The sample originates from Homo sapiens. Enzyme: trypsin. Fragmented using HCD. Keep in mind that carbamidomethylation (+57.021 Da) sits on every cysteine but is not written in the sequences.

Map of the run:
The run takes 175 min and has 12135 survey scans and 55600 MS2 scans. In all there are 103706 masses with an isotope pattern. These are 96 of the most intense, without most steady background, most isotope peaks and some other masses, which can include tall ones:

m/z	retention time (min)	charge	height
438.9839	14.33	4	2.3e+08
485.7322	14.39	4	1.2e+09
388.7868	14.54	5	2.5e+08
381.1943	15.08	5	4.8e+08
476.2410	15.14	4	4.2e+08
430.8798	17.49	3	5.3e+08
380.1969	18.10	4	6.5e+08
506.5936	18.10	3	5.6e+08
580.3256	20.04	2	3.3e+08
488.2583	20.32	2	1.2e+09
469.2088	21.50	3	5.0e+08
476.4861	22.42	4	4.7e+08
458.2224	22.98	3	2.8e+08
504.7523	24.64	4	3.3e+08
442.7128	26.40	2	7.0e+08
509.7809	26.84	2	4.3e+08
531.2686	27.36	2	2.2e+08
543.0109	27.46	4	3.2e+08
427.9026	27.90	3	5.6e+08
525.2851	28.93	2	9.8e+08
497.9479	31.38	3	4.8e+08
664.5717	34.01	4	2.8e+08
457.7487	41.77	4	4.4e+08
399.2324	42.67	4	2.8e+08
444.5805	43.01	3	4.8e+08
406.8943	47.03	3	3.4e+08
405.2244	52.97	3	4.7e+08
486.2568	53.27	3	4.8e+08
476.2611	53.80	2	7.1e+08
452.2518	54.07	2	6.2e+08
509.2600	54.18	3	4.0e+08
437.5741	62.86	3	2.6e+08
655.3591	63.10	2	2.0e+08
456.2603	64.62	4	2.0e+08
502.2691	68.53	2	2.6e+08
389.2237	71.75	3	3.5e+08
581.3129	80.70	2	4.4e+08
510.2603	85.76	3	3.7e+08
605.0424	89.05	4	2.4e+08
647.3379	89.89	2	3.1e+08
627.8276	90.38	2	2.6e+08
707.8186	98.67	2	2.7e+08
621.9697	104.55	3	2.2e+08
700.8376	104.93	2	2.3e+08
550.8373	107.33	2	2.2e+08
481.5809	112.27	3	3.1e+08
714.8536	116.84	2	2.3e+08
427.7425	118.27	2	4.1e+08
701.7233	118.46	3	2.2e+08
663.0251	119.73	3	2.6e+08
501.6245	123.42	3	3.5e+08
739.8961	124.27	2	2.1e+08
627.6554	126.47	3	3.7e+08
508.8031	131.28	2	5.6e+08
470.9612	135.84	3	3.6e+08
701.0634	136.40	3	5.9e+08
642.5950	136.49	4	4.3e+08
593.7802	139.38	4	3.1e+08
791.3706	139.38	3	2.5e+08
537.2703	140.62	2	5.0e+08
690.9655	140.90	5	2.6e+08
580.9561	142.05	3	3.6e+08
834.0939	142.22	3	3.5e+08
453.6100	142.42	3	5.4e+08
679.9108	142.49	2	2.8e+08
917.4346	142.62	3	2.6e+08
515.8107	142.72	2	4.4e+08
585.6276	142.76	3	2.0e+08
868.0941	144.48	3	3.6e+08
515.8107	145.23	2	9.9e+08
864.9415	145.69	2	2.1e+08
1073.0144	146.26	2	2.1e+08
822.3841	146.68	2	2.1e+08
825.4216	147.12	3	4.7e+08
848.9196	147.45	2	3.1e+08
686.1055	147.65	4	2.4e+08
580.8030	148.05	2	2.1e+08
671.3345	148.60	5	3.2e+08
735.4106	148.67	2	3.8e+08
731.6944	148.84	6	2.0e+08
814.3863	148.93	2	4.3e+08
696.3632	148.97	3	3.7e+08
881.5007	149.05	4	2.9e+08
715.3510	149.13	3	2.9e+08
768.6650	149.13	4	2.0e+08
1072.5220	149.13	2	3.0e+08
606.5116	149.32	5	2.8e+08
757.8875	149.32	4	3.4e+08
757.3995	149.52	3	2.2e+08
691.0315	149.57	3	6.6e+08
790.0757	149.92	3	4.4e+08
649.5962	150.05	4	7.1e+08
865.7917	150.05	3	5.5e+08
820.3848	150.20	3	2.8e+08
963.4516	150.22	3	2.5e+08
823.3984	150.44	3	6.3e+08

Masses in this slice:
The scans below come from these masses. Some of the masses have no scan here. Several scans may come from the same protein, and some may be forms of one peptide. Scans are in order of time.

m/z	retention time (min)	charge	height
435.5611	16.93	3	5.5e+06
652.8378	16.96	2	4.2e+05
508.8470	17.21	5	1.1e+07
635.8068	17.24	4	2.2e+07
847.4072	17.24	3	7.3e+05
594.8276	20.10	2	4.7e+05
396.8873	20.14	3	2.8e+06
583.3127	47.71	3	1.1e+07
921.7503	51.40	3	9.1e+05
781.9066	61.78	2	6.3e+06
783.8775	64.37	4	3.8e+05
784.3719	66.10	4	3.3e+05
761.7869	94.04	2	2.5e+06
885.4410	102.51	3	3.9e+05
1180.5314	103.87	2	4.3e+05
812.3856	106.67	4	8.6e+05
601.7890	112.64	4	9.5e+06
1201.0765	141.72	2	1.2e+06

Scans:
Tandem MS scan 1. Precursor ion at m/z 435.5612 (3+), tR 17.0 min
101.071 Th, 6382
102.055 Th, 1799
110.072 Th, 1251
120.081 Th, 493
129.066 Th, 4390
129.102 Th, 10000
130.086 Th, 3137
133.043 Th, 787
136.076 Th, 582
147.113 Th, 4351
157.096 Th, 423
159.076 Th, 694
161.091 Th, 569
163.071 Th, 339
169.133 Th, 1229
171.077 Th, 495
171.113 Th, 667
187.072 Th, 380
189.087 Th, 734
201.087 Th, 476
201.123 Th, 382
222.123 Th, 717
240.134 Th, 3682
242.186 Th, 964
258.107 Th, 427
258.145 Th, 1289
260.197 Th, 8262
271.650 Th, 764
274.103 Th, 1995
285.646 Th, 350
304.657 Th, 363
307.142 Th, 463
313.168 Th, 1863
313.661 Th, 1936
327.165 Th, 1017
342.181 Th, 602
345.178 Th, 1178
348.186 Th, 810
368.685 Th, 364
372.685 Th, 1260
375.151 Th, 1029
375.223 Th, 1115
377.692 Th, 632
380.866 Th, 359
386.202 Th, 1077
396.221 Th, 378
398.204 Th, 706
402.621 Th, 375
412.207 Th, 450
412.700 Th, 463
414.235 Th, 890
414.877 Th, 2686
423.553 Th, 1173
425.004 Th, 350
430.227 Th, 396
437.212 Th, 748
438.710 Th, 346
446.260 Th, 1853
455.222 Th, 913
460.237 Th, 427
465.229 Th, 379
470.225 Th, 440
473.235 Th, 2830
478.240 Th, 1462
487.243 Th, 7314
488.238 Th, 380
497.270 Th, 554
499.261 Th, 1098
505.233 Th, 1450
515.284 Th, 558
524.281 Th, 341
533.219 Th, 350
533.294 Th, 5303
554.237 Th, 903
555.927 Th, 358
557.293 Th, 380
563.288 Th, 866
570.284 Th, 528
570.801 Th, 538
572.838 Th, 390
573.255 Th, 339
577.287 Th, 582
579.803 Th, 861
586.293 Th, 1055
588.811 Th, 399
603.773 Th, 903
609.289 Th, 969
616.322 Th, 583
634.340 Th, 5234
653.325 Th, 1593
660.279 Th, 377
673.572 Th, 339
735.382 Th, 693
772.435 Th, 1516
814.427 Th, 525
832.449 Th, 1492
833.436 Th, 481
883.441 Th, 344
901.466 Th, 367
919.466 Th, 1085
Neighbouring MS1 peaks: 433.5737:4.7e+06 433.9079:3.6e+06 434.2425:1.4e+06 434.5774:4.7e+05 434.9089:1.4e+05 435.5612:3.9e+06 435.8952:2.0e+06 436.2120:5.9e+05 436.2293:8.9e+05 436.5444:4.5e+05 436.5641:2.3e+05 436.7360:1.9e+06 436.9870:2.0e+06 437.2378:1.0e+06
Candidate sequences: {"GAEKSPTTSADLK": "confident, 99%"}
From: Breast carcinoma-amplified sequence 1 (BCAS1, O75363)
Ions assigned: 101.071 -> a2, 102.055 -> immonium E, 129.066 -> b2, 129.102 -> y1-H2O, 130.086 -> y1-NH3, 147.113 -> y1, 159.076 -> SA internal, 161.091 -> TS-CO internal, 171.077 -> TS-H2O internal, 187.072 -> AD internal, 189.087 -> TS internal, 201.087 -> AE internal, 242.186 -> y2-H2O, 258.107 -> b3, 258.145 -> y5-H2O++, 260.197 -> y2, 274.103 -> SAD internal, 285.646 -> b6++, 327.165 -> b7-H2O++, 345.178 -> EKS internal, 375.151 -> TSAD internal, 375.223 -> y3, 377.692 -> b8-H2O++, 386.202 -> b4, 414.235 -> KSPT internal, 446.260 -> y4, 455.222 -> b5-H2O, 460.237 -> y9++, 473.235 -> b5, 515.284 -> y5-H2O, 524.281 -> y10++, 533.294 -> y5, 570.284 -> b6, 579.803 -> y11-H2O++, 588.811 -> y11++, 616.322 -> y6-H2O, 634.340 -> y6, 653.325 -> b7-H2O, 735.382 -> y7, 814.427 -> y8-H2O, 832.449 -> y8, 901.466 -> y9-H2O, 919.466 -> y9

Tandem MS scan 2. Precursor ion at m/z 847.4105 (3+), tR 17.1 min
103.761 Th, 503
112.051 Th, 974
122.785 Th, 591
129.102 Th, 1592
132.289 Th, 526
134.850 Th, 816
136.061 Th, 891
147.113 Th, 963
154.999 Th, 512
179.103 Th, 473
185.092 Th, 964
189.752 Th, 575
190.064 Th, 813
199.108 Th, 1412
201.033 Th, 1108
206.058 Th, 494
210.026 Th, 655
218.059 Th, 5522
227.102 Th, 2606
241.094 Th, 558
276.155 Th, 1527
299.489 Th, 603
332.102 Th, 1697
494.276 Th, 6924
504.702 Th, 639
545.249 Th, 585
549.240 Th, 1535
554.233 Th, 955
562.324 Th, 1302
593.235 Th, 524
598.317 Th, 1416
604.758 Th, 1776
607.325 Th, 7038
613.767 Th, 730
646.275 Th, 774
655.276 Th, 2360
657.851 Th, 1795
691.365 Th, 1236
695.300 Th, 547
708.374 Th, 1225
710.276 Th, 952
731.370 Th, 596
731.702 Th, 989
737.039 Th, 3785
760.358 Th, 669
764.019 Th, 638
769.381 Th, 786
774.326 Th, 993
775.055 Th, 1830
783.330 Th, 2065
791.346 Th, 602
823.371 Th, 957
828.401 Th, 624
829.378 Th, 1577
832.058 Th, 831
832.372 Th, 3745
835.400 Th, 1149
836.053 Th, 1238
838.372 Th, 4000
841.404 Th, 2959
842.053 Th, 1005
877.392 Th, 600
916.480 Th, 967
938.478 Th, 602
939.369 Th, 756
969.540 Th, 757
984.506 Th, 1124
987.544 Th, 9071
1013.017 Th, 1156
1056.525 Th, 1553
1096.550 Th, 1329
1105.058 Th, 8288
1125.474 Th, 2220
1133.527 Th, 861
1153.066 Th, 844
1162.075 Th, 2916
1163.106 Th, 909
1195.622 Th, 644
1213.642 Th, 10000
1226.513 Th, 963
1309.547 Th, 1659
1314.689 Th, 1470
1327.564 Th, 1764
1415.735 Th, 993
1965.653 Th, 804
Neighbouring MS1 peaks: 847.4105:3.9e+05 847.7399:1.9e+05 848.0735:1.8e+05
Candidate sequences: {"GCNPSGHTQSVTTPEPAKEGTKEK": "probable, 90%"}
From: Breast carcinoma-amplified sequence 1 (BCAS1, O75363)
Ions assigned: 129.102 -> y1-H2O, 147.113 -> y1, 185.092 -> PS internal, 190.064 -> a2, 199.108 -> TP internal, 218.059 -> b2, 227.102 -> PE internal, 276.155 -> y2, 332.102 -> b3, 494.276 -> y9++, 504.702 -> b10-H2O++, 554.233 -> b11-H2O++, 562.324 -> y5, 598.317 -> y11-H2O++, 604.758 -> b12-H2O++, 607.325 -> y11++, 613.767 -> b12++, 655.276 -> b13-H2O++, 657.851 -> y12++, 691.365 -> y6, 708.374 -> y13++, 710.276 -> b7, 737.039 -> y21+++, 775.055 -> y22+++, 828.401 -> y23+++, 841.404 -> precursor-H2O+++, 939.369 -> b9, 969.540 -> y9-H2O, 984.506 -> y18++, 987.544 -> y9, 1013.017 -> y19++, 1056.525 -> y20++, 1096.550 -> y21-NH3++, 1105.058 -> y21++, 1125.474 -> b11, 1153.066 -> y22-H2O++, 1162.075 -> y22++, 1195.622 -> y11-H2O, 1213.642 -> y11, 1226.513 -> b12, 1309.547 -> b13-H2O, 1314.689 -> y12, 1327.564 -> b13, 1415.735 -> y13

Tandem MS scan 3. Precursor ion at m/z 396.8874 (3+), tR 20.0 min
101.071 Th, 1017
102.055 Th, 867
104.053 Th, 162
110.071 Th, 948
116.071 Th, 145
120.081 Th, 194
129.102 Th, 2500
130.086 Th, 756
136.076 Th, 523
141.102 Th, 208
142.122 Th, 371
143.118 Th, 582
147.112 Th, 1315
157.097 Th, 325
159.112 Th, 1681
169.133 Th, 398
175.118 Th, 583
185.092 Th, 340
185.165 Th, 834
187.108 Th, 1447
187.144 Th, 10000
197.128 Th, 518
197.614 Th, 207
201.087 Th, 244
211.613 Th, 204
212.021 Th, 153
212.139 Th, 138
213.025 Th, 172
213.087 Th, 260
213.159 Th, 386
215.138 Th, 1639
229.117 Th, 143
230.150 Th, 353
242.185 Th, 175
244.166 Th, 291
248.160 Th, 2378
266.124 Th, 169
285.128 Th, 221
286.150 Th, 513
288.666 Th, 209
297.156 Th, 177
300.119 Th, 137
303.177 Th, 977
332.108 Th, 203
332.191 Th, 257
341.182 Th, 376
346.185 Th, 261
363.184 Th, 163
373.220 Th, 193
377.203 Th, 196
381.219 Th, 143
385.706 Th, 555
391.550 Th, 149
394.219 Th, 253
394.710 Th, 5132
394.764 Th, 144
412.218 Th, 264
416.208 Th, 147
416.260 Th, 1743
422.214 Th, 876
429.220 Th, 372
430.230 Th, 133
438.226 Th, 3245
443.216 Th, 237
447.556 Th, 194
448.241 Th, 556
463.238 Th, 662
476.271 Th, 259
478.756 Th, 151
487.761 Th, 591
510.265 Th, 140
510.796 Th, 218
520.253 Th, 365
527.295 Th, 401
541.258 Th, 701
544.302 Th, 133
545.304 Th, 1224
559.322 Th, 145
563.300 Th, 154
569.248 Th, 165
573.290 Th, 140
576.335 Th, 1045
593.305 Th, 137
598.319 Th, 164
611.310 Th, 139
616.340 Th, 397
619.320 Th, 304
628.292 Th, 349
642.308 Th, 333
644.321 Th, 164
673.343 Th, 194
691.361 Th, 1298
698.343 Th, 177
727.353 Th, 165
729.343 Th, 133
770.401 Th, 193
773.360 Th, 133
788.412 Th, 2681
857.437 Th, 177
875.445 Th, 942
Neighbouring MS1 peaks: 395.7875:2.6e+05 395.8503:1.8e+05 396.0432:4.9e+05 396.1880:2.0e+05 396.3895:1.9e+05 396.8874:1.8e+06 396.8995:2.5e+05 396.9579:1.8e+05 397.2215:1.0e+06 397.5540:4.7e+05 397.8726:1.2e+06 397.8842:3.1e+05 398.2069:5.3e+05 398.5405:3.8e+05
Candidate sequences: {"TLVSPN(+0.98)KAETK": "confident, 99%"}
From: Breast carcinoma-amplified sequence 1 (BCAS1, O75363)
Ions assigned: 102.055 -> immonium E, 116.071 -> y2-NH3++, 129.102 -> y1-H2O, 130.086 -> y1-NH3, 147.112 -> y1, 157.097 -> SP-CO internal, 159.112 -> VS-CO internal, 185.092 -> SP internal, 185.165 -> LV-CO internal, 187.108 -> VS internal, 187.144 -> a2, 197.128 -> b2-H2O, 201.087 -> AE internal, 213.087 -> PN(+0.98) internal, 213.159 -> LV internal, 215.138 -> b2, 230.150 -> y2-H2O, 248.160 -> y2, 300.119 -> SPN(+0.98) internal, 341.182 -> PN(+0.98)K internal, 346.185 -> y6++, 377.203 -> y3, 385.706 -> y7-H2O++, 394.710 -> y7++, 412.218 -> PN(+0.98)KA internal, 429.220 -> y8-H2O++, 430.230 -> y4-H2O, 438.226 -> y8++, 448.241 -> y4, 478.756 -> y9-H2O++, 487.761 -> y9++, 541.258 -> PN(+0.98)KAE internal, 544.302 -> y10++, 576.335 -> y5, 642.308 -> PN(+0.98)KAET internal, 673.343 -> y6-H2O, 691.361 -> y6, 770.401 -> y7-H2O, 788.412 -> y7, 857.437 -> y8-H2O, 875.445 -> y8

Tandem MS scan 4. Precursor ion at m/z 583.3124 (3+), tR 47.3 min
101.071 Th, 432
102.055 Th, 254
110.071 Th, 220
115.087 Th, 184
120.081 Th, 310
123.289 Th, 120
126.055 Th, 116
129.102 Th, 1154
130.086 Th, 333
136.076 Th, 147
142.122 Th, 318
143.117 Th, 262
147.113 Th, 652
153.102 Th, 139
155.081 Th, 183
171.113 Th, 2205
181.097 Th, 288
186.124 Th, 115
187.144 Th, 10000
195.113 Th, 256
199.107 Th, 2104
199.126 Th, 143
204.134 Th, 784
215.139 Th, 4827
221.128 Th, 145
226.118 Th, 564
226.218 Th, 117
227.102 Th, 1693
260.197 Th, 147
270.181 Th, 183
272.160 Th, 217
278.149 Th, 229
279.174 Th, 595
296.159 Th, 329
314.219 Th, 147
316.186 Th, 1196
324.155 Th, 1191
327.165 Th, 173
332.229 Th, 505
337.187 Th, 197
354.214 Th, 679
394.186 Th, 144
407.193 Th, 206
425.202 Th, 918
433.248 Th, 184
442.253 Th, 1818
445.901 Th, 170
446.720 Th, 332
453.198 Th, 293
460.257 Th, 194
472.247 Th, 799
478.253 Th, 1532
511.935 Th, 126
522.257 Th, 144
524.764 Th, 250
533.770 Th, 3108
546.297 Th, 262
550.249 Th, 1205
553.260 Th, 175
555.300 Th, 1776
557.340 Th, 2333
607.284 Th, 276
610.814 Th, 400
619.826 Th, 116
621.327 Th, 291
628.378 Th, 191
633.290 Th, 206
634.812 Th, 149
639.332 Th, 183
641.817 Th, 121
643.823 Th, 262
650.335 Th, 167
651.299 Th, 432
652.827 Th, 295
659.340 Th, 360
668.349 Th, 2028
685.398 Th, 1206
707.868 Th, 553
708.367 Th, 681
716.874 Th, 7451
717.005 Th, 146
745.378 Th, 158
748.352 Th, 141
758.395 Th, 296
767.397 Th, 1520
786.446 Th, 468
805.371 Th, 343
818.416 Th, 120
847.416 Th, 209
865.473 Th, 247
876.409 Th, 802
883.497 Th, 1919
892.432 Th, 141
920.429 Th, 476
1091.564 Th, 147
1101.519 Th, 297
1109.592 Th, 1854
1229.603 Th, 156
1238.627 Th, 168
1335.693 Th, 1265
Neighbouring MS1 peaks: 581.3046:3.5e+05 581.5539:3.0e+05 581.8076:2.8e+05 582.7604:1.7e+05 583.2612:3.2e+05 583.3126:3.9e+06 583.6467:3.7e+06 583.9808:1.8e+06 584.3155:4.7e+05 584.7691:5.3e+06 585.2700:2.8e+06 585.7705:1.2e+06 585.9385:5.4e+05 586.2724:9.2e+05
Candidate sequences: {"TITPPEPEPTGAPQKGK": "confident, 99%"}
From: Breast carcinoma-amplified sequence 1 (BCAS1, O75363)
Ions assigned: 101.071 -> immonium Q, 102.055 -> immonium E, 129.102 -> y1-H2O, 130.086 -> y1-NH3, 147.113 -> y1, 171.113 -> TP-CO internal, 181.097 -> TP-H2O internal, 186.124 -> y2-H2O, 187.144 -> a2, 195.113 -> PP internal, 199.107 -> TP internal, 204.134 -> y2, 215.139 -> b2, 226.118 -> PQ internal, 227.102 -> PE internal, 278.149 -> TPP-H2O internal, 279.174 -> y5++, 296.159 -> TPP internal, 314.219 -> y3-H2O, 316.186 -> b3, 324.155 -> PPE internal, 327.165 -> PTGA internal, 332.229 -> y3, 354.214 -> PQK internal, 425.202 -> TPPE internal, 433.248 -> y9-H2O++, 442.253 -> y9++, 453.198 -> PEPE internal, 478.253 -> y14+++, 511.935 -> y15+++, 546.297 -> y11-H2O++, 550.249 -> PPEPE internal, 553.260 -> PEPTGA internal, 555.300 -> y11++, 557.340 -> y5, 610.814 -> y12-H2O++, 619.826 -> y12++, 621.327 -> b6-H2O, 628.378 -> y6, 639.332 -> b6, 651.299 -> PEPEPT internal, 659.340 -> y13-H2O++, 668.349 -> y13++, 685.398 -> y7, 707.868 -> y14-H2O++, 708.367 -> y14-NH3++, 716.874 -> y14++, 758.395 -> y15-H2O++, 767.397 -> y15++, 786.446 -> y8, 847.416 -> b8-H2O, 883.497 -> y9, 1109.592 -> y11, 1238.627 -> y12, 1335.693 -> y13

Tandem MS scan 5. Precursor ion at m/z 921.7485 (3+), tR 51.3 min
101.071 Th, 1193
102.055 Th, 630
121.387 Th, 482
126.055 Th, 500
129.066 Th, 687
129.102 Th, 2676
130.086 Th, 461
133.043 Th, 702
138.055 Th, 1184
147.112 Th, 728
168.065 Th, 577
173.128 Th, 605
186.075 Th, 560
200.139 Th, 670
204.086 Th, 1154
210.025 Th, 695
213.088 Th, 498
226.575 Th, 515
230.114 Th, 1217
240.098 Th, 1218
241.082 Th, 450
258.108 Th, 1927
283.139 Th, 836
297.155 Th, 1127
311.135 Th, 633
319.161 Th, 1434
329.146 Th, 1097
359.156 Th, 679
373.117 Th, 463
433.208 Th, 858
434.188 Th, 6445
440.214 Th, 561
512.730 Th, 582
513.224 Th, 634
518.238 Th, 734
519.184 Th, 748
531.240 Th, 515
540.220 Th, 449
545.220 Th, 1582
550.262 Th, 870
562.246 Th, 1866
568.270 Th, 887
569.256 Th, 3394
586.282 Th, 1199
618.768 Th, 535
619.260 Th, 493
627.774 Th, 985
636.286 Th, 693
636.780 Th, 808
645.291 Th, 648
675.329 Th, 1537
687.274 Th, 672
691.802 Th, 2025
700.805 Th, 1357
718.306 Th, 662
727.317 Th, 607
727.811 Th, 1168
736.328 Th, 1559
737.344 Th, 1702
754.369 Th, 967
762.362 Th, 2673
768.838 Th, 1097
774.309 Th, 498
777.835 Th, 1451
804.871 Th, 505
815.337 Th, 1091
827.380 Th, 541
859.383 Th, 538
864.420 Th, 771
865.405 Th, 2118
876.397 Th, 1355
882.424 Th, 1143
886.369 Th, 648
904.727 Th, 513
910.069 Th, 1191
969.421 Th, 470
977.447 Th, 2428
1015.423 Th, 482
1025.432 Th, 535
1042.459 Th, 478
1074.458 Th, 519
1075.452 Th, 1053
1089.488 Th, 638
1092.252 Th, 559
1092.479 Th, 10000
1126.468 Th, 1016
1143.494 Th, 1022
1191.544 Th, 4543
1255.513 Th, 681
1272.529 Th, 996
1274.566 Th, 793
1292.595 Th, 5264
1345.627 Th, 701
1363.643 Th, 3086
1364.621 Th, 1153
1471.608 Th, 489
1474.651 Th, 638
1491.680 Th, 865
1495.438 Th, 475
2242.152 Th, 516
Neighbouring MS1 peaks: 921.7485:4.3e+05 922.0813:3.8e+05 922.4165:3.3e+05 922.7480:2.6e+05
Candidate sequences: {"QEAKEPAQCTEQATVDTNSLQN(+0.98)GDK": "confident, 99%"}
From: Breast carcinoma-amplified sequence 1 (BCAS1, O75363)
Ions assigned: 101.071 -> a1, 102.055 -> immonium E, 129.102 -> y1-H2O, 130.086 -> y1-NH3, 133.043 -> immonium C(cam), 147.112 -> y1, 200.139 -> AK internal, 230.114 -> a2, 240.098 -> b2-H2O, 241.082 -> b2-NH3, 258.108 -> b2, 297.155 -> PAQ internal, 311.135 -> b3-H2O, 319.161 -> y3, 329.146 -> b3, 359.156 -> TEQ internal, 433.208 -> b8-NH3++, 434.188 -> y4, 440.214 -> b4-NH3, 512.730 -> b9-H2O++, 513.224 -> b9-NH3++, 519.184 -> QCTE internal, 545.220 -> y5-NH3, 562.246 -> y5, 568.270 -> b5-H2O, 569.256 -> b5-NH3, 586.282 -> b5, 627.774 -> b11-H2O++, 636.780 -> b11++, 675.329 -> y6, 687.274 -> PAQCTE internal, 691.802 -> b12-H2O++, 700.805 -> b12++, 727.317 -> b13-H2O++, 727.811 -> b13-NH3++, 736.328 -> b13++, 737.344 -> b7-NH3, 754.369 -> b7, 762.362 -> y7, 777.835 -> b14-H2O++, 827.380 -> b15-H2O++, 859.383 -> y8-NH3, 864.420 -> b8-H2O, 865.405 -> b8-NH3, 876.397 -> y8, 882.424 -> b8, 977.447 -> y9, 1025.432 -> b9-NH3, 1042.459 -> b9, 1074.458 -> y10-H2O, 1075.452 -> y10-NH3, 1089.488 -> y20++, 1092.479 -> y10, 1126.468 -> b10-NH3, 1143.494 -> b10, 1191.544 -> y11, 1255.513 -> b11-NH3, 1274.566 -> y12-H2O, 1292.595 -> y12, 1345.627 -> y13-H2O, 1363.643 -> y13, 1474.651 -> y14-NH3, 1491.680 -> y14

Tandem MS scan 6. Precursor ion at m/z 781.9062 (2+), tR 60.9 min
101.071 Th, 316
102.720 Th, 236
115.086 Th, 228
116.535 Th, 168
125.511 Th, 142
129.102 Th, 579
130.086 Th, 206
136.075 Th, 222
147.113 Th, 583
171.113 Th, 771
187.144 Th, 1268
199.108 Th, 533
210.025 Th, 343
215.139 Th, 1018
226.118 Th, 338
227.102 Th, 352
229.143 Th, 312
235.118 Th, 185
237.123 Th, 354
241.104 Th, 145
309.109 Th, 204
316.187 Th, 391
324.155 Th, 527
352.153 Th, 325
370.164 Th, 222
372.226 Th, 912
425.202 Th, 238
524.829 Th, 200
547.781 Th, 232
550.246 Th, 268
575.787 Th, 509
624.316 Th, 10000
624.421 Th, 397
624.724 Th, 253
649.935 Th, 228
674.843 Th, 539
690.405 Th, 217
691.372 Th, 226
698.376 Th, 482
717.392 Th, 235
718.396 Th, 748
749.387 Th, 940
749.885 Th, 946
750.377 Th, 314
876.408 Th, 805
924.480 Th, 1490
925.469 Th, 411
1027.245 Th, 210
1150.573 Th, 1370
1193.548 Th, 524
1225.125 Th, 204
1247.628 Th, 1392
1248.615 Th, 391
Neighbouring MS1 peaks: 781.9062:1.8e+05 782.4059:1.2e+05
Compared with scan 4, the neutral mass is about 185.12 Da lighter. The peaks in common include scan 4's b2, b3 and y1. Moved by the same mass, divided by the ion's charge: scan 4's y5 to 372.226 (y3 here), y9 to 698.376 (y7 here), y11 to 924.480 (y9 here), y13 to 1150.573 (y11 here), y13++ to 575.787 (y11++ here).
Candidate sequences: {"TITPPEPEPTGAPQK": "confident, 99%"}
From: Breast carcinoma-amplified sequence 1 (BCAS1, O75363)
Ions assigned: 101.071 -> immonium Q, 129.102 -> y1-H2O, 130.086 -> y1-NH3, 147.113 -> y1, 171.113 -> TP-CO internal, 187.144 -> a2, 199.108 -> TP internal, 215.139 -> b2, 226.118 -> PQ internal, 227.102 -> PE internal, 316.187 -> b3, 324.155 -> PPE internal, 372.226 -> y3, 425.202 -> TPPE internal, 550.246 -> PPEPE internal, 575.787 -> y11++, 624.316 -> y12++, 674.843 -> y13++, 698.376 -> y7, 924.480 -> y9, 1150.573 -> y11, 1247.628 -> y12

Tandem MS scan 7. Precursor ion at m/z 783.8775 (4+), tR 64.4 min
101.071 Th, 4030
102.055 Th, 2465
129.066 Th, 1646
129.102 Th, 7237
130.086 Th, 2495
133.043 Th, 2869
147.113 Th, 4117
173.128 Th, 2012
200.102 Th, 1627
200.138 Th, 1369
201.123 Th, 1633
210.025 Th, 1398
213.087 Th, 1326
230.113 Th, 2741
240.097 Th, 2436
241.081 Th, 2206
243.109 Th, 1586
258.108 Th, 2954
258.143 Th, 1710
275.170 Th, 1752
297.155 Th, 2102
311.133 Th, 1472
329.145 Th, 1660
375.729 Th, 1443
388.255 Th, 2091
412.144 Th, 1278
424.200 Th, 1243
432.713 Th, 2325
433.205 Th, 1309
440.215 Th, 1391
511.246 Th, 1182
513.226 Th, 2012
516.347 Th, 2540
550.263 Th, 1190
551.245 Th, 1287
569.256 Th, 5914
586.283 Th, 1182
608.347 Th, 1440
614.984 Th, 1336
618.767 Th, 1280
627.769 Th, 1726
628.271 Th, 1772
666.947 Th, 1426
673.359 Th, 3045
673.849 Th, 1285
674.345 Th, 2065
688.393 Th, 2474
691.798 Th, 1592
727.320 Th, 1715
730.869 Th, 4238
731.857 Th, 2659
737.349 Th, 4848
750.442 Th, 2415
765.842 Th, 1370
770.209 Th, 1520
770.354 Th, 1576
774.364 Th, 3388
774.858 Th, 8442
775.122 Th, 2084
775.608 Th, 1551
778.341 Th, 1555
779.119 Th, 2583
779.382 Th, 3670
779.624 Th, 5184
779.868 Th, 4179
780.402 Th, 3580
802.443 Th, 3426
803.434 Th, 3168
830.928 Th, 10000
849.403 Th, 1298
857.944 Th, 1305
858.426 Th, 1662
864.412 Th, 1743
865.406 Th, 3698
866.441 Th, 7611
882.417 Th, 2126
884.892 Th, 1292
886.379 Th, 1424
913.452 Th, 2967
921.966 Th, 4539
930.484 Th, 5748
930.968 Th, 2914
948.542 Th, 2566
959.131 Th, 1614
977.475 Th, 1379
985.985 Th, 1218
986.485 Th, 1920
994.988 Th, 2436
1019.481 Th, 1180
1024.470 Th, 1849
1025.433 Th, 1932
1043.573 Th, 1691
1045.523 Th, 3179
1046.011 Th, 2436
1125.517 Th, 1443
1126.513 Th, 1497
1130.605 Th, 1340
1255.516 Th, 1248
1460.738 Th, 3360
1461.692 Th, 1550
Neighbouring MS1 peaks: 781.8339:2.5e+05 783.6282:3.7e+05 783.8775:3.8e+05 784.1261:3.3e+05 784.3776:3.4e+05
Candidate sequences: {"QEAKEPAQCTEQATVDTNSLQNGDKLQK selected as M+1": "confident, 98%"}
From: Breast carcinoma-amplified sequence 1 (BCAS1, O75363)
Ions assigned: 101.071 -> a1, 102.055 -> immonium E, 129.102 -> y1-H2O, 130.086 -> y1-NH3, 133.043 -> immonium C(cam), 147.113 -> y1, 173.128 -> TV-CO internal, 200.102 -> AQ internal, 200.138 -> AK internal, 201.123 -> TV internal, 230.113 -> a2, 240.097 -> b2-H2O, 241.081 -> b2-NH3, 243.109 -> QN internal, 258.108 -> b2, 258.143 -> y2-NH3, 275.170 -> y2, 297.155 -> PAQ internal, 311.133 -> b3-H2O, 329.145 -> b3, 388.255 -> y3, 432.713 -> b8-H2O++, 433.205 -> b8-NH3++, 440.215 -> b4-NH3, 513.226 -> b9-NH3++, 516.347 -> y4, 569.256 -> b5-NH3, 586.283 -> b5, 627.769 -> b11-H2O++, 628.271 -> b11-NH3++, 673.359 -> y12++, 688.393 -> y6, 691.798 -> b12-H2O++, 727.320 -> b13-H2O++, 730.869 -> y13++, 737.349 -> b7-NH3, 778.341 -> b14-NH3++, 779.119 -> precursor-H2O++++, 779.382 -> precursor-NH3++++, 780.402 -> y14++, 802.443 -> y7, 830.928 -> y15++, 849.403 -> y23+++, 857.944 -> y16-NH3++, 864.412 -> b8-H2O, 865.406 -> b8-NH3, 866.441 -> y16++, 882.417 -> b8, 884.892 -> b16-H2O++, 921.966 -> y17-NH3++, 930.484 -> y8, 985.985 -> y18-H2O++, 986.485 -> y18-NH3++, 994.988 -> y18++, 1024.470 -> b9-H2O, 1025.433 -> b9-NH3, 1043.573 -> y9, 1045.523 -> y19++, 1125.517 -> y20++, 1130.605 -> y10, 1255.516 -> b11-NH3, 1460.738 -> y13

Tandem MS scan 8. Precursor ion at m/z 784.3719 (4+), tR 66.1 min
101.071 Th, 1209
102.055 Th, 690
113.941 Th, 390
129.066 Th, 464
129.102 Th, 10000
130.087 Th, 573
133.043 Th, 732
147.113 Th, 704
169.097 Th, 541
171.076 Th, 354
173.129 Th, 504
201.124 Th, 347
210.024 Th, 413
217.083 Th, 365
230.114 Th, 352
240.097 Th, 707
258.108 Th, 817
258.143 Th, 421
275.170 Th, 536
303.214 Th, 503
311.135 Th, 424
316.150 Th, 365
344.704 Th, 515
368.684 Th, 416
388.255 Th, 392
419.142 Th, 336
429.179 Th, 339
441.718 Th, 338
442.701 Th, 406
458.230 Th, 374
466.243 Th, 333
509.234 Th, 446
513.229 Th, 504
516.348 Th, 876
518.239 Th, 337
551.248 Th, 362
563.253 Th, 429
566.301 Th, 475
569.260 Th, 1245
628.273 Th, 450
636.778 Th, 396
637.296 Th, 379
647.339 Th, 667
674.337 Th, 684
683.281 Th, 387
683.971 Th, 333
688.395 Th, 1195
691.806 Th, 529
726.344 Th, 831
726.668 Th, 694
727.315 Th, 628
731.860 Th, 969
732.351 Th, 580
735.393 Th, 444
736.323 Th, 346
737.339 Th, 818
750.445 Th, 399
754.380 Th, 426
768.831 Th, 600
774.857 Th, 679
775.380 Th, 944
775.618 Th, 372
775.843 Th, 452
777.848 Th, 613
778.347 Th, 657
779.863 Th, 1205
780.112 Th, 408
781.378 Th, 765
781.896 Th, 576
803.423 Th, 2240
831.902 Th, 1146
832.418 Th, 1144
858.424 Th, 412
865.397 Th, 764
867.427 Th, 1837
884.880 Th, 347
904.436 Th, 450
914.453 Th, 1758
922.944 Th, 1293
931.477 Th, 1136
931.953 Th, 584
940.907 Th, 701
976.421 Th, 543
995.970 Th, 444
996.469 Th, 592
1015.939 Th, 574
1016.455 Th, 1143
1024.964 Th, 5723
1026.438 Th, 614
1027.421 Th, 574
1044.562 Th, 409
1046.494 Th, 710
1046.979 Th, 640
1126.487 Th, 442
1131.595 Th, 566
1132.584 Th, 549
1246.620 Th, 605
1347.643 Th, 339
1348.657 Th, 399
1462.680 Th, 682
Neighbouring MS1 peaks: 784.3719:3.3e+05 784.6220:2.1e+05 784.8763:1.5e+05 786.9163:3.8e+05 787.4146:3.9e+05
Candidate sequences: {"QEAKEPAQCTEQATVDTNSLQN(+0.98)GDKLQK selected as M+2": "probable, 90%"}
From: Breast carcinoma-amplified sequence 1 (BCAS1, O75363)
Ions assigned: 101.071 -> a1, 102.055 -> immonium E, 129.102 -> y1-H2O, 130.087 -> y1-NH3, 133.043 -> immonium C(cam), 147.113 -> y1, 230.114 -> a2, 240.097 -> b2-H2O, 258.108 -> b2, 258.143 -> y2-NH3, 275.170 -> y2, 311.135 -> b3-H2O, 316.150 -> TVD internal, 344.704 -> y6++, 368.684 -> b7-H2O++, 388.255 -> y3, 441.718 -> b8++, 466.243 -> y8++, 516.348 -> y4, 563.253 -> b10-H2O++, 566.301 -> y10++, 569.260 -> b5-NH3, 636.778 -> b11++, 688.395 -> y6, 691.806 -> b12-H2O++, 727.315 -> b13-H2O++, 736.323 -> b13++, 737.339 -> b7-NH3, 777.848 -> b14-H2O++, 778.347 -> b14-H2O++ iso1, 803.423 -> y7, 858.424 -> y16-NH3++, 865.397 -> b8-NH3, 914.453 -> y8-NH3, 931.477 -> y8, 1044.562 -> y9, 1126.487 -> b10-NH3, 1131.595 -> y10

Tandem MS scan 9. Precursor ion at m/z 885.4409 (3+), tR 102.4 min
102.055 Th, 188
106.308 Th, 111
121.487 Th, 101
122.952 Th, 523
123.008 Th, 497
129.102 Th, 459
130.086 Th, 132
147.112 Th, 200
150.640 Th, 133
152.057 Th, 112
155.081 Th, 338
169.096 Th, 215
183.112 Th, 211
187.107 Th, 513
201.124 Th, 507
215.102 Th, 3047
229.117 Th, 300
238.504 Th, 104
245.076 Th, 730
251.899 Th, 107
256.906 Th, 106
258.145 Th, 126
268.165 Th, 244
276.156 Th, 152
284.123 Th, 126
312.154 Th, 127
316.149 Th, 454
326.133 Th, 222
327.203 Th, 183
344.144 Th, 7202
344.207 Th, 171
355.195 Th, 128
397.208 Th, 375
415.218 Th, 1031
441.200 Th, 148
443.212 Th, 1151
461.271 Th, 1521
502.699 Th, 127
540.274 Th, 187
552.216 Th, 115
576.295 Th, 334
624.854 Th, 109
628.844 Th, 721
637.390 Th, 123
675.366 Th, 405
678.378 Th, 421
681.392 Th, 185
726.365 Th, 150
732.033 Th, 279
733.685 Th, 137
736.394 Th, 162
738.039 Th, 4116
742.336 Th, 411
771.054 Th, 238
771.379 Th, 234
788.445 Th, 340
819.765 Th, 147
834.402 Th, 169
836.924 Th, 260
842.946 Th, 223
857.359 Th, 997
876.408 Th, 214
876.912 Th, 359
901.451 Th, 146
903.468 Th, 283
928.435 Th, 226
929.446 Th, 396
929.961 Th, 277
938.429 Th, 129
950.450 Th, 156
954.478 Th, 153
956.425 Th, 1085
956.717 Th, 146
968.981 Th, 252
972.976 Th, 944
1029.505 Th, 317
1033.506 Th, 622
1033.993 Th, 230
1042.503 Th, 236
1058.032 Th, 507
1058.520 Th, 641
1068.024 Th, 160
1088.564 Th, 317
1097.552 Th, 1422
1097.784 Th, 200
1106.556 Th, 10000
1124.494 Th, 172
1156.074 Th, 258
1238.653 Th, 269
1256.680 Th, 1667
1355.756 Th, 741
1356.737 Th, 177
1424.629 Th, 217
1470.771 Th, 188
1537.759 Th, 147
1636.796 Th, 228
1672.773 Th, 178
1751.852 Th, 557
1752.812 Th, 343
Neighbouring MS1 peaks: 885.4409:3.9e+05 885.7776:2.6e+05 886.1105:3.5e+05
Candidate sequences: {"VDEVPGLSGQSDDVPAGKDIVDGKEK": "confident, 99%"}
From: Breast carcinoma-amplified sequence 1 (BCAS1, O75363)
Ions assigned: 102.055 -> immonium E, 129.102 -> y1-H2O, 130.086 -> y1-NH3, 147.112 -> y1, 155.081 -> PG internal, 169.096 -> PA internal, 183.112 -> LS-H2O internal, 187.107 -> a2, 201.124 -> LS internal, 215.102 -> b2, 229.117 -> EV internal, 245.076 -> DE internal, 258.145 -> y2-H2O, 268.165 -> PGL internal, 276.156 -> y2, 312.154 -> DVP internal, 316.149 -> a3, 326.133 -> b3-H2O, 344.144 -> b3, 355.195 -> PGLS internal, 415.218 -> a4, 441.200 -> DEVP internal, 443.212 -> b4, 461.271 -> y4, 540.274 -> b5, 576.295 -> y5, 628.844 -> y12++, 675.366 -> y6, 678.378 -> y13++, 788.445 -> y7, 836.924 -> y16++, 903.468 -> y8, 929.446 -> y18++, 972.976 -> y19++, 1029.505 -> y20++, 1058.032 -> y21++, 1097.552 -> y22-H2O++, 1106.556 -> y22++, 1156.074 -> y23++, 1238.653 -> y12-H2O, 1256.680 -> y12, 1355.756 -> y13, 1470.771 -> y14, 1751.852 -> b18

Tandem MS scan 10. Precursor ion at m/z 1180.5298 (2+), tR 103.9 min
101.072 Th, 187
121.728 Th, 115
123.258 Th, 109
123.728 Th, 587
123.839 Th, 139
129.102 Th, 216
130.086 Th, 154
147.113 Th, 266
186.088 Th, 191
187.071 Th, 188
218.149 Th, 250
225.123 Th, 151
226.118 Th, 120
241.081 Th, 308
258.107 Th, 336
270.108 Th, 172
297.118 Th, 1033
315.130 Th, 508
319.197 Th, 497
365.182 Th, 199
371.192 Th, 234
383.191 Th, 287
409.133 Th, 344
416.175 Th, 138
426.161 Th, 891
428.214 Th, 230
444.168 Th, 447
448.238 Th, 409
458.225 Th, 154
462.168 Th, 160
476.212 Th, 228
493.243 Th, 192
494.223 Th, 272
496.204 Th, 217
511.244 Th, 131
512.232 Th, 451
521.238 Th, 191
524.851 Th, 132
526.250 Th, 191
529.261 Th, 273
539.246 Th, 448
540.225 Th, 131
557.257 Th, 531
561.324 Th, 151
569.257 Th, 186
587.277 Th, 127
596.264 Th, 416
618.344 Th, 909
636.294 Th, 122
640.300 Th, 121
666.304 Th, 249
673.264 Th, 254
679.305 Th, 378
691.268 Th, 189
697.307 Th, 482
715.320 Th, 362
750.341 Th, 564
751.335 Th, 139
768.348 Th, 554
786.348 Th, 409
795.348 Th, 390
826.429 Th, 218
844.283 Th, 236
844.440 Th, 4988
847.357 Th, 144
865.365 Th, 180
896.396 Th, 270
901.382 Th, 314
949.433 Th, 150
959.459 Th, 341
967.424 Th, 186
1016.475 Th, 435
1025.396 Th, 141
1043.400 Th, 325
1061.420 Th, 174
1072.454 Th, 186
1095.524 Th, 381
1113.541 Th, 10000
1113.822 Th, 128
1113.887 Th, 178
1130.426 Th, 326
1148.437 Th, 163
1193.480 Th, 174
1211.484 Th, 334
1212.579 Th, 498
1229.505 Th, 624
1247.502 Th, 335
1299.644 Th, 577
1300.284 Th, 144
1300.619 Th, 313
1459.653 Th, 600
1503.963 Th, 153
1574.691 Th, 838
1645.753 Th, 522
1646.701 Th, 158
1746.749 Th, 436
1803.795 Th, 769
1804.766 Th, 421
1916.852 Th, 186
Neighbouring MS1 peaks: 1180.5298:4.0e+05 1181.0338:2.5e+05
Candidate sequences: {"EGQELGTADCSVPGDPEGLETAK": "confident, 99%"}
From: Breast carcinoma-amplified sequence 1 (BCAS1, O75363)
Ions assigned: 101.072 -> immonium Q, 129.102 -> y1-H2O, 130.086 -> y1-NH3, 147.113 -> y1, 186.088 -> GQ internal, 187.071 -> b2, 218.149 -> y2, 258.107 -> QE internal, 270.108 -> PGD internal, 297.118 -> b3-H2O, 315.130 -> b3, 319.197 -> y3, 371.192 -> QEL internal, 416.175 -> a4, 426.161 -> b4-H2O, 428.214 -> GQEL internal, 444.168 -> b4, 448.238 -> y4, 496.204 -> PGDPE internal, 526.250 -> PEGLE internal, 529.261 -> a5, 539.246 -> b5-H2O, 540.225 -> b5-NH3, 557.257 -> b5, 561.324 -> y5, 596.264 -> b6-H2O, 618.344 -> y6, 697.307 -> b7-H2O, 715.320 -> b7, 768.348 -> b8-H2O, 786.348 -> b8, 826.429 -> y8-H2O, 844.440 -> y8, 901.382 -> b9, 959.459 -> y9, 1016.475 -> y10, 1043.400 -> b10-H2O, 1061.420 -> b10, 1095.524 -> y11-H2O, 1113.541 -> y11, 1130.426 -> b11-H2O, 1148.437 -> b11, 1229.505 -> b12-H2O, 1247.502 -> b12, 1299.644 -> y13, 1459.653 -> y14, 1574.691 -> y15, 1645.753 -> y16, 1803.795 -> y18, 1916.852 -> y19

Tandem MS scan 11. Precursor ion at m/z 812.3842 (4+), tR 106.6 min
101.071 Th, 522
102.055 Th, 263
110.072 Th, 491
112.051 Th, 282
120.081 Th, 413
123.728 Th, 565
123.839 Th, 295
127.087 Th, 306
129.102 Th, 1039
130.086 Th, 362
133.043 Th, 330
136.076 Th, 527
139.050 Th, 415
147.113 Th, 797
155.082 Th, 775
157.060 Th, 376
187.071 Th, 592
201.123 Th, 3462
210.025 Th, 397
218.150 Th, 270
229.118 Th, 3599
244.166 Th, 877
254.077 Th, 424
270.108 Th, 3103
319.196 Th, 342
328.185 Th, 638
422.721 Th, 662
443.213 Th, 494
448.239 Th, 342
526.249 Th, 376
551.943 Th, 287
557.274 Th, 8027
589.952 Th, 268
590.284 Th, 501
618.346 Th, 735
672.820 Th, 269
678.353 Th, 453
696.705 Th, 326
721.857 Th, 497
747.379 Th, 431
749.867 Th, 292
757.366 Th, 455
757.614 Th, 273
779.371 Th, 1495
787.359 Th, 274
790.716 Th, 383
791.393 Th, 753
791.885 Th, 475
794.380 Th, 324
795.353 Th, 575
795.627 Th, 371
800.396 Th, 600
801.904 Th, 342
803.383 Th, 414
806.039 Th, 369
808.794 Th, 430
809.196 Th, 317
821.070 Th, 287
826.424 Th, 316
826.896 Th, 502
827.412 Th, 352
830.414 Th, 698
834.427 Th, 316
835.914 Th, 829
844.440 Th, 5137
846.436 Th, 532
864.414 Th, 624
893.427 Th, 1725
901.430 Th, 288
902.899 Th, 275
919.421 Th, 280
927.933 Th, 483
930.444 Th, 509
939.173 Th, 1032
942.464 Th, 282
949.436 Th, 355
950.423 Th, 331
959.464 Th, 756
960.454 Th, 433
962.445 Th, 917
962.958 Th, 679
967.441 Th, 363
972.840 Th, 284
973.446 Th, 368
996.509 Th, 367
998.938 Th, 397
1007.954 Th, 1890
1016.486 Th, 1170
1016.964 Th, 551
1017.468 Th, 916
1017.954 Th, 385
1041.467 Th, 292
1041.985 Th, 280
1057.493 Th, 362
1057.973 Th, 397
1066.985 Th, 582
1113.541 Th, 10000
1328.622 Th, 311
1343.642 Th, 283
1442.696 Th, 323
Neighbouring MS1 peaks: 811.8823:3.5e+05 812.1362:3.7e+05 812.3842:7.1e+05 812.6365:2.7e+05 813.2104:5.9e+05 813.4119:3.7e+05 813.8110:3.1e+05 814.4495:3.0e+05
Candidate sequences: {"DIVDGKEKEGQELGTADCSVPGDPEGLETAK selected as M+2": "confident, 99%"}
From: Breast carcinoma-amplified sequence 1 (BCAS1, O75363)
Ions assigned: 101.071 -> immonium Q, 102.055 -> immonium E, 127.087 -> PG-CO internal, 129.102 -> y1-H2O, 130.086 -> y1-NH3, 133.043 -> immonium C(cam), 147.113 -> y1, 155.082 -> PG internal, 187.071 -> EG internal, 201.123 -> a2, 218.150 -> y2, 229.118 -> b2, 270.108 -> PGD internal, 319.196 -> y3, 328.185 -> b3, 422.721 -> y8++, 443.213 -> b4, 448.239 -> y4, 526.249 -> PEGLE internal, 557.274 -> y11++, 618.346 -> y6, 747.379 -> y7, 749.867 -> b14++, 757.366 -> b7, 791.393 -> b15-H2O++, 791.885 -> b15-NH3++, 800.396 -> b15++, 826.424 -> y8-H2O, 827.412 -> y8-NH3, 835.914 -> b16++, 844.440 -> y8, 893.427 -> b17++, 950.423 -> y19-NH3++, 959.464 -> y9, 973.446 -> b18++, 996.509 -> b9-H2O, 1007.954 -> b19-H2O++, 1016.486 -> y10, 1016.964 -> b19++, 1017.468 -> b19++ iso1, 1057.493 -> b20-H2O++, 1057.973 -> b20-NH3++, 1113.541 -> y11, 1328.622 -> b12

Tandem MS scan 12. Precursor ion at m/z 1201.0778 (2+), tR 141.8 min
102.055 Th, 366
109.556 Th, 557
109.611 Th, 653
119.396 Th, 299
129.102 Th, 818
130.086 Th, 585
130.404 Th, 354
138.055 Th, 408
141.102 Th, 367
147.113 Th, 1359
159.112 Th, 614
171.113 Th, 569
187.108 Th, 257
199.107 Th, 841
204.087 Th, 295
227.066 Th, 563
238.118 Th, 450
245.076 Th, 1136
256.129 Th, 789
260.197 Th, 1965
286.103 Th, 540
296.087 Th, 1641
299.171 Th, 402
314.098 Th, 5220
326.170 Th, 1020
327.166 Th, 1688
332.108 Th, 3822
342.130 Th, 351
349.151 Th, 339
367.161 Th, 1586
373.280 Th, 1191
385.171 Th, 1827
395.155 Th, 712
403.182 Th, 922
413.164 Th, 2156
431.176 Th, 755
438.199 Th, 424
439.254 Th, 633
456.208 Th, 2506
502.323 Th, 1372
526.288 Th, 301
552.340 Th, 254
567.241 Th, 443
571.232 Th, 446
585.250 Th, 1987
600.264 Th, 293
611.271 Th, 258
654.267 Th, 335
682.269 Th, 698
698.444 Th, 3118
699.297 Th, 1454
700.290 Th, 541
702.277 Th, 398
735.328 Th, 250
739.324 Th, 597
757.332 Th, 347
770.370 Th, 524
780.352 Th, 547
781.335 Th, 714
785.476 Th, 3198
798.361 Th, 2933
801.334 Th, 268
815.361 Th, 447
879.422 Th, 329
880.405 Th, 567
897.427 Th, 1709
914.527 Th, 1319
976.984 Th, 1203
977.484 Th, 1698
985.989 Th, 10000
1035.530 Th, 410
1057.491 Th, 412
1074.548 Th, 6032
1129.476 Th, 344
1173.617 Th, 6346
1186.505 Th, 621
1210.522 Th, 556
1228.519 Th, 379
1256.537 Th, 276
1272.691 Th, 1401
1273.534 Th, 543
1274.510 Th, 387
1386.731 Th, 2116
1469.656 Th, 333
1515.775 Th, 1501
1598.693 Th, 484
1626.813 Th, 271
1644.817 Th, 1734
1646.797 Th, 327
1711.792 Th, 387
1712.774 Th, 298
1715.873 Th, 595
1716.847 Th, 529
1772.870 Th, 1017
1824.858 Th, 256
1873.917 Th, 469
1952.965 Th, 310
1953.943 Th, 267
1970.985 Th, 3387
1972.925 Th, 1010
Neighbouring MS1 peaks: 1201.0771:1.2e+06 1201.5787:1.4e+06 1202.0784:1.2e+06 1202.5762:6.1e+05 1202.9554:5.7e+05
Candidate sequences: {"EDSVPTGAEENVVCESPVEIIK": "confident, 99%"}
From: Breast carcinoma-amplified sequence 1 (BCAS1, O75363)
Ions assigned: 102.055 -> a1, 129.102 -> y1-H2O, 130.086 -> y1-NH3, 147.113 -> y1, 159.112 -> SV-CO internal, 171.113 -> PT-CO internal, 187.108 -> SV internal, 199.107 -> PT internal, 227.066 -> b2-H2O, 238.118 -> PTG-H2O internal, 245.076 -> b2, 256.129 -> PTG internal, 260.197 -> y2, 314.098 -> b3-H2O, 326.170 -> PVE internal, 327.166 -> PTGA internal, 332.108 -> b3, 373.280 -> y3, 403.182 -> a4, 413.164 -> b4-H2O, 431.176 -> b4, 439.254 -> PVEI internal, 456.208 -> PTGAE internal, 502.323 -> y4, 552.340 -> PVEII internal, 585.250 -> PTGAEE internal, 611.271 -> b6-H2O, 698.444 -> y6, 739.324 -> b8-H2O, 757.332 -> b8, 785.476 -> y7, 914.527 -> y8, 976.984 -> y18-H2O++, 977.484 -> y18-NH3++, 985.989 -> y18++, 1035.530 -> y19++, 1074.548 -> y9, 1173.617 -> y10, 1210.522 -> b12-H2O, 1272.691 -> y11, 1386.731 -> y12, 1515.775 -> y13, 1626.813 -> y14-H2O, 1644.817 -> y14, 1772.870 -> y16, 1873.917 -> y17, 1952.965 -> y18-H2O, 1953.943 -> y18-NH3, 1970.985 -> y18

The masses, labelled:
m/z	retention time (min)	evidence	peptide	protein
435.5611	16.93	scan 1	GAEKSPTTSADLK	BCAS1
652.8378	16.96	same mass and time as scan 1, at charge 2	GAEKSPTTSADLK	BCAS1
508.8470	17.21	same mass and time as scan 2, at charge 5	GCNPSGHTQSVTTPEPAKEGTKEK	BCAS1
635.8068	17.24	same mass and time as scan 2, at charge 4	GCNPSGHTQSVTTPEPAKEGTKEK	BCAS1
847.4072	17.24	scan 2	GCNPSGHTQSVTTPEPAKEGTKEK	BCAS1
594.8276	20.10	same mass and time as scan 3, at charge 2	TLVSPN(+0.98)KAETK	BCAS1
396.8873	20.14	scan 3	TLVSPN(+0.98)KAETK	BCAS1
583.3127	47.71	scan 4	TITPPEPEPTGAPQKGK	BCAS1
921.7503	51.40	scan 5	QEAKEPAQCTEQATVDTNSLQN(+0.98)GDK	BCAS1
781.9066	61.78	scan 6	TITPPEPEPTGAPQK	BCAS1
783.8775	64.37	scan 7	QEAKEPAQCTEQATVDTNSLQNGDKLQK selected as M+1	BCAS1
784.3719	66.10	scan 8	QEAKEPAQCTEQATVDTNSLQN(+0.98)GDKLQK selected as M+2	BCAS1
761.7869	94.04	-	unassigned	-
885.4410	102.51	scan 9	VDEVPGLSGQSDDVPAGKDIVDGKEK	BCAS1
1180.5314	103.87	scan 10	EGQELGTADCSVPGDPEGLETAK	BCAS1
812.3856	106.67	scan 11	DIVDGKEKEGQELGTADCSVPGDPEGLETAK selected as M+2	BCAS1
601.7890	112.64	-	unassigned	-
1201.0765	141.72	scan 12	EDSVPTGAEENVVCESPVEIIK	BCAS1

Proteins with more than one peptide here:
- Scans 1, 2, 3, 4, 5, 6, 7, 8, 9, 10, 11 and 12: 11 peptides of Breast carcinoma-amplified sequence 1 (BCAS1, O75363). These scans cover residues 224-272, 293-303, 310-322, 342-365, 384-405, 480-496 and 517-544 of its 584 residues.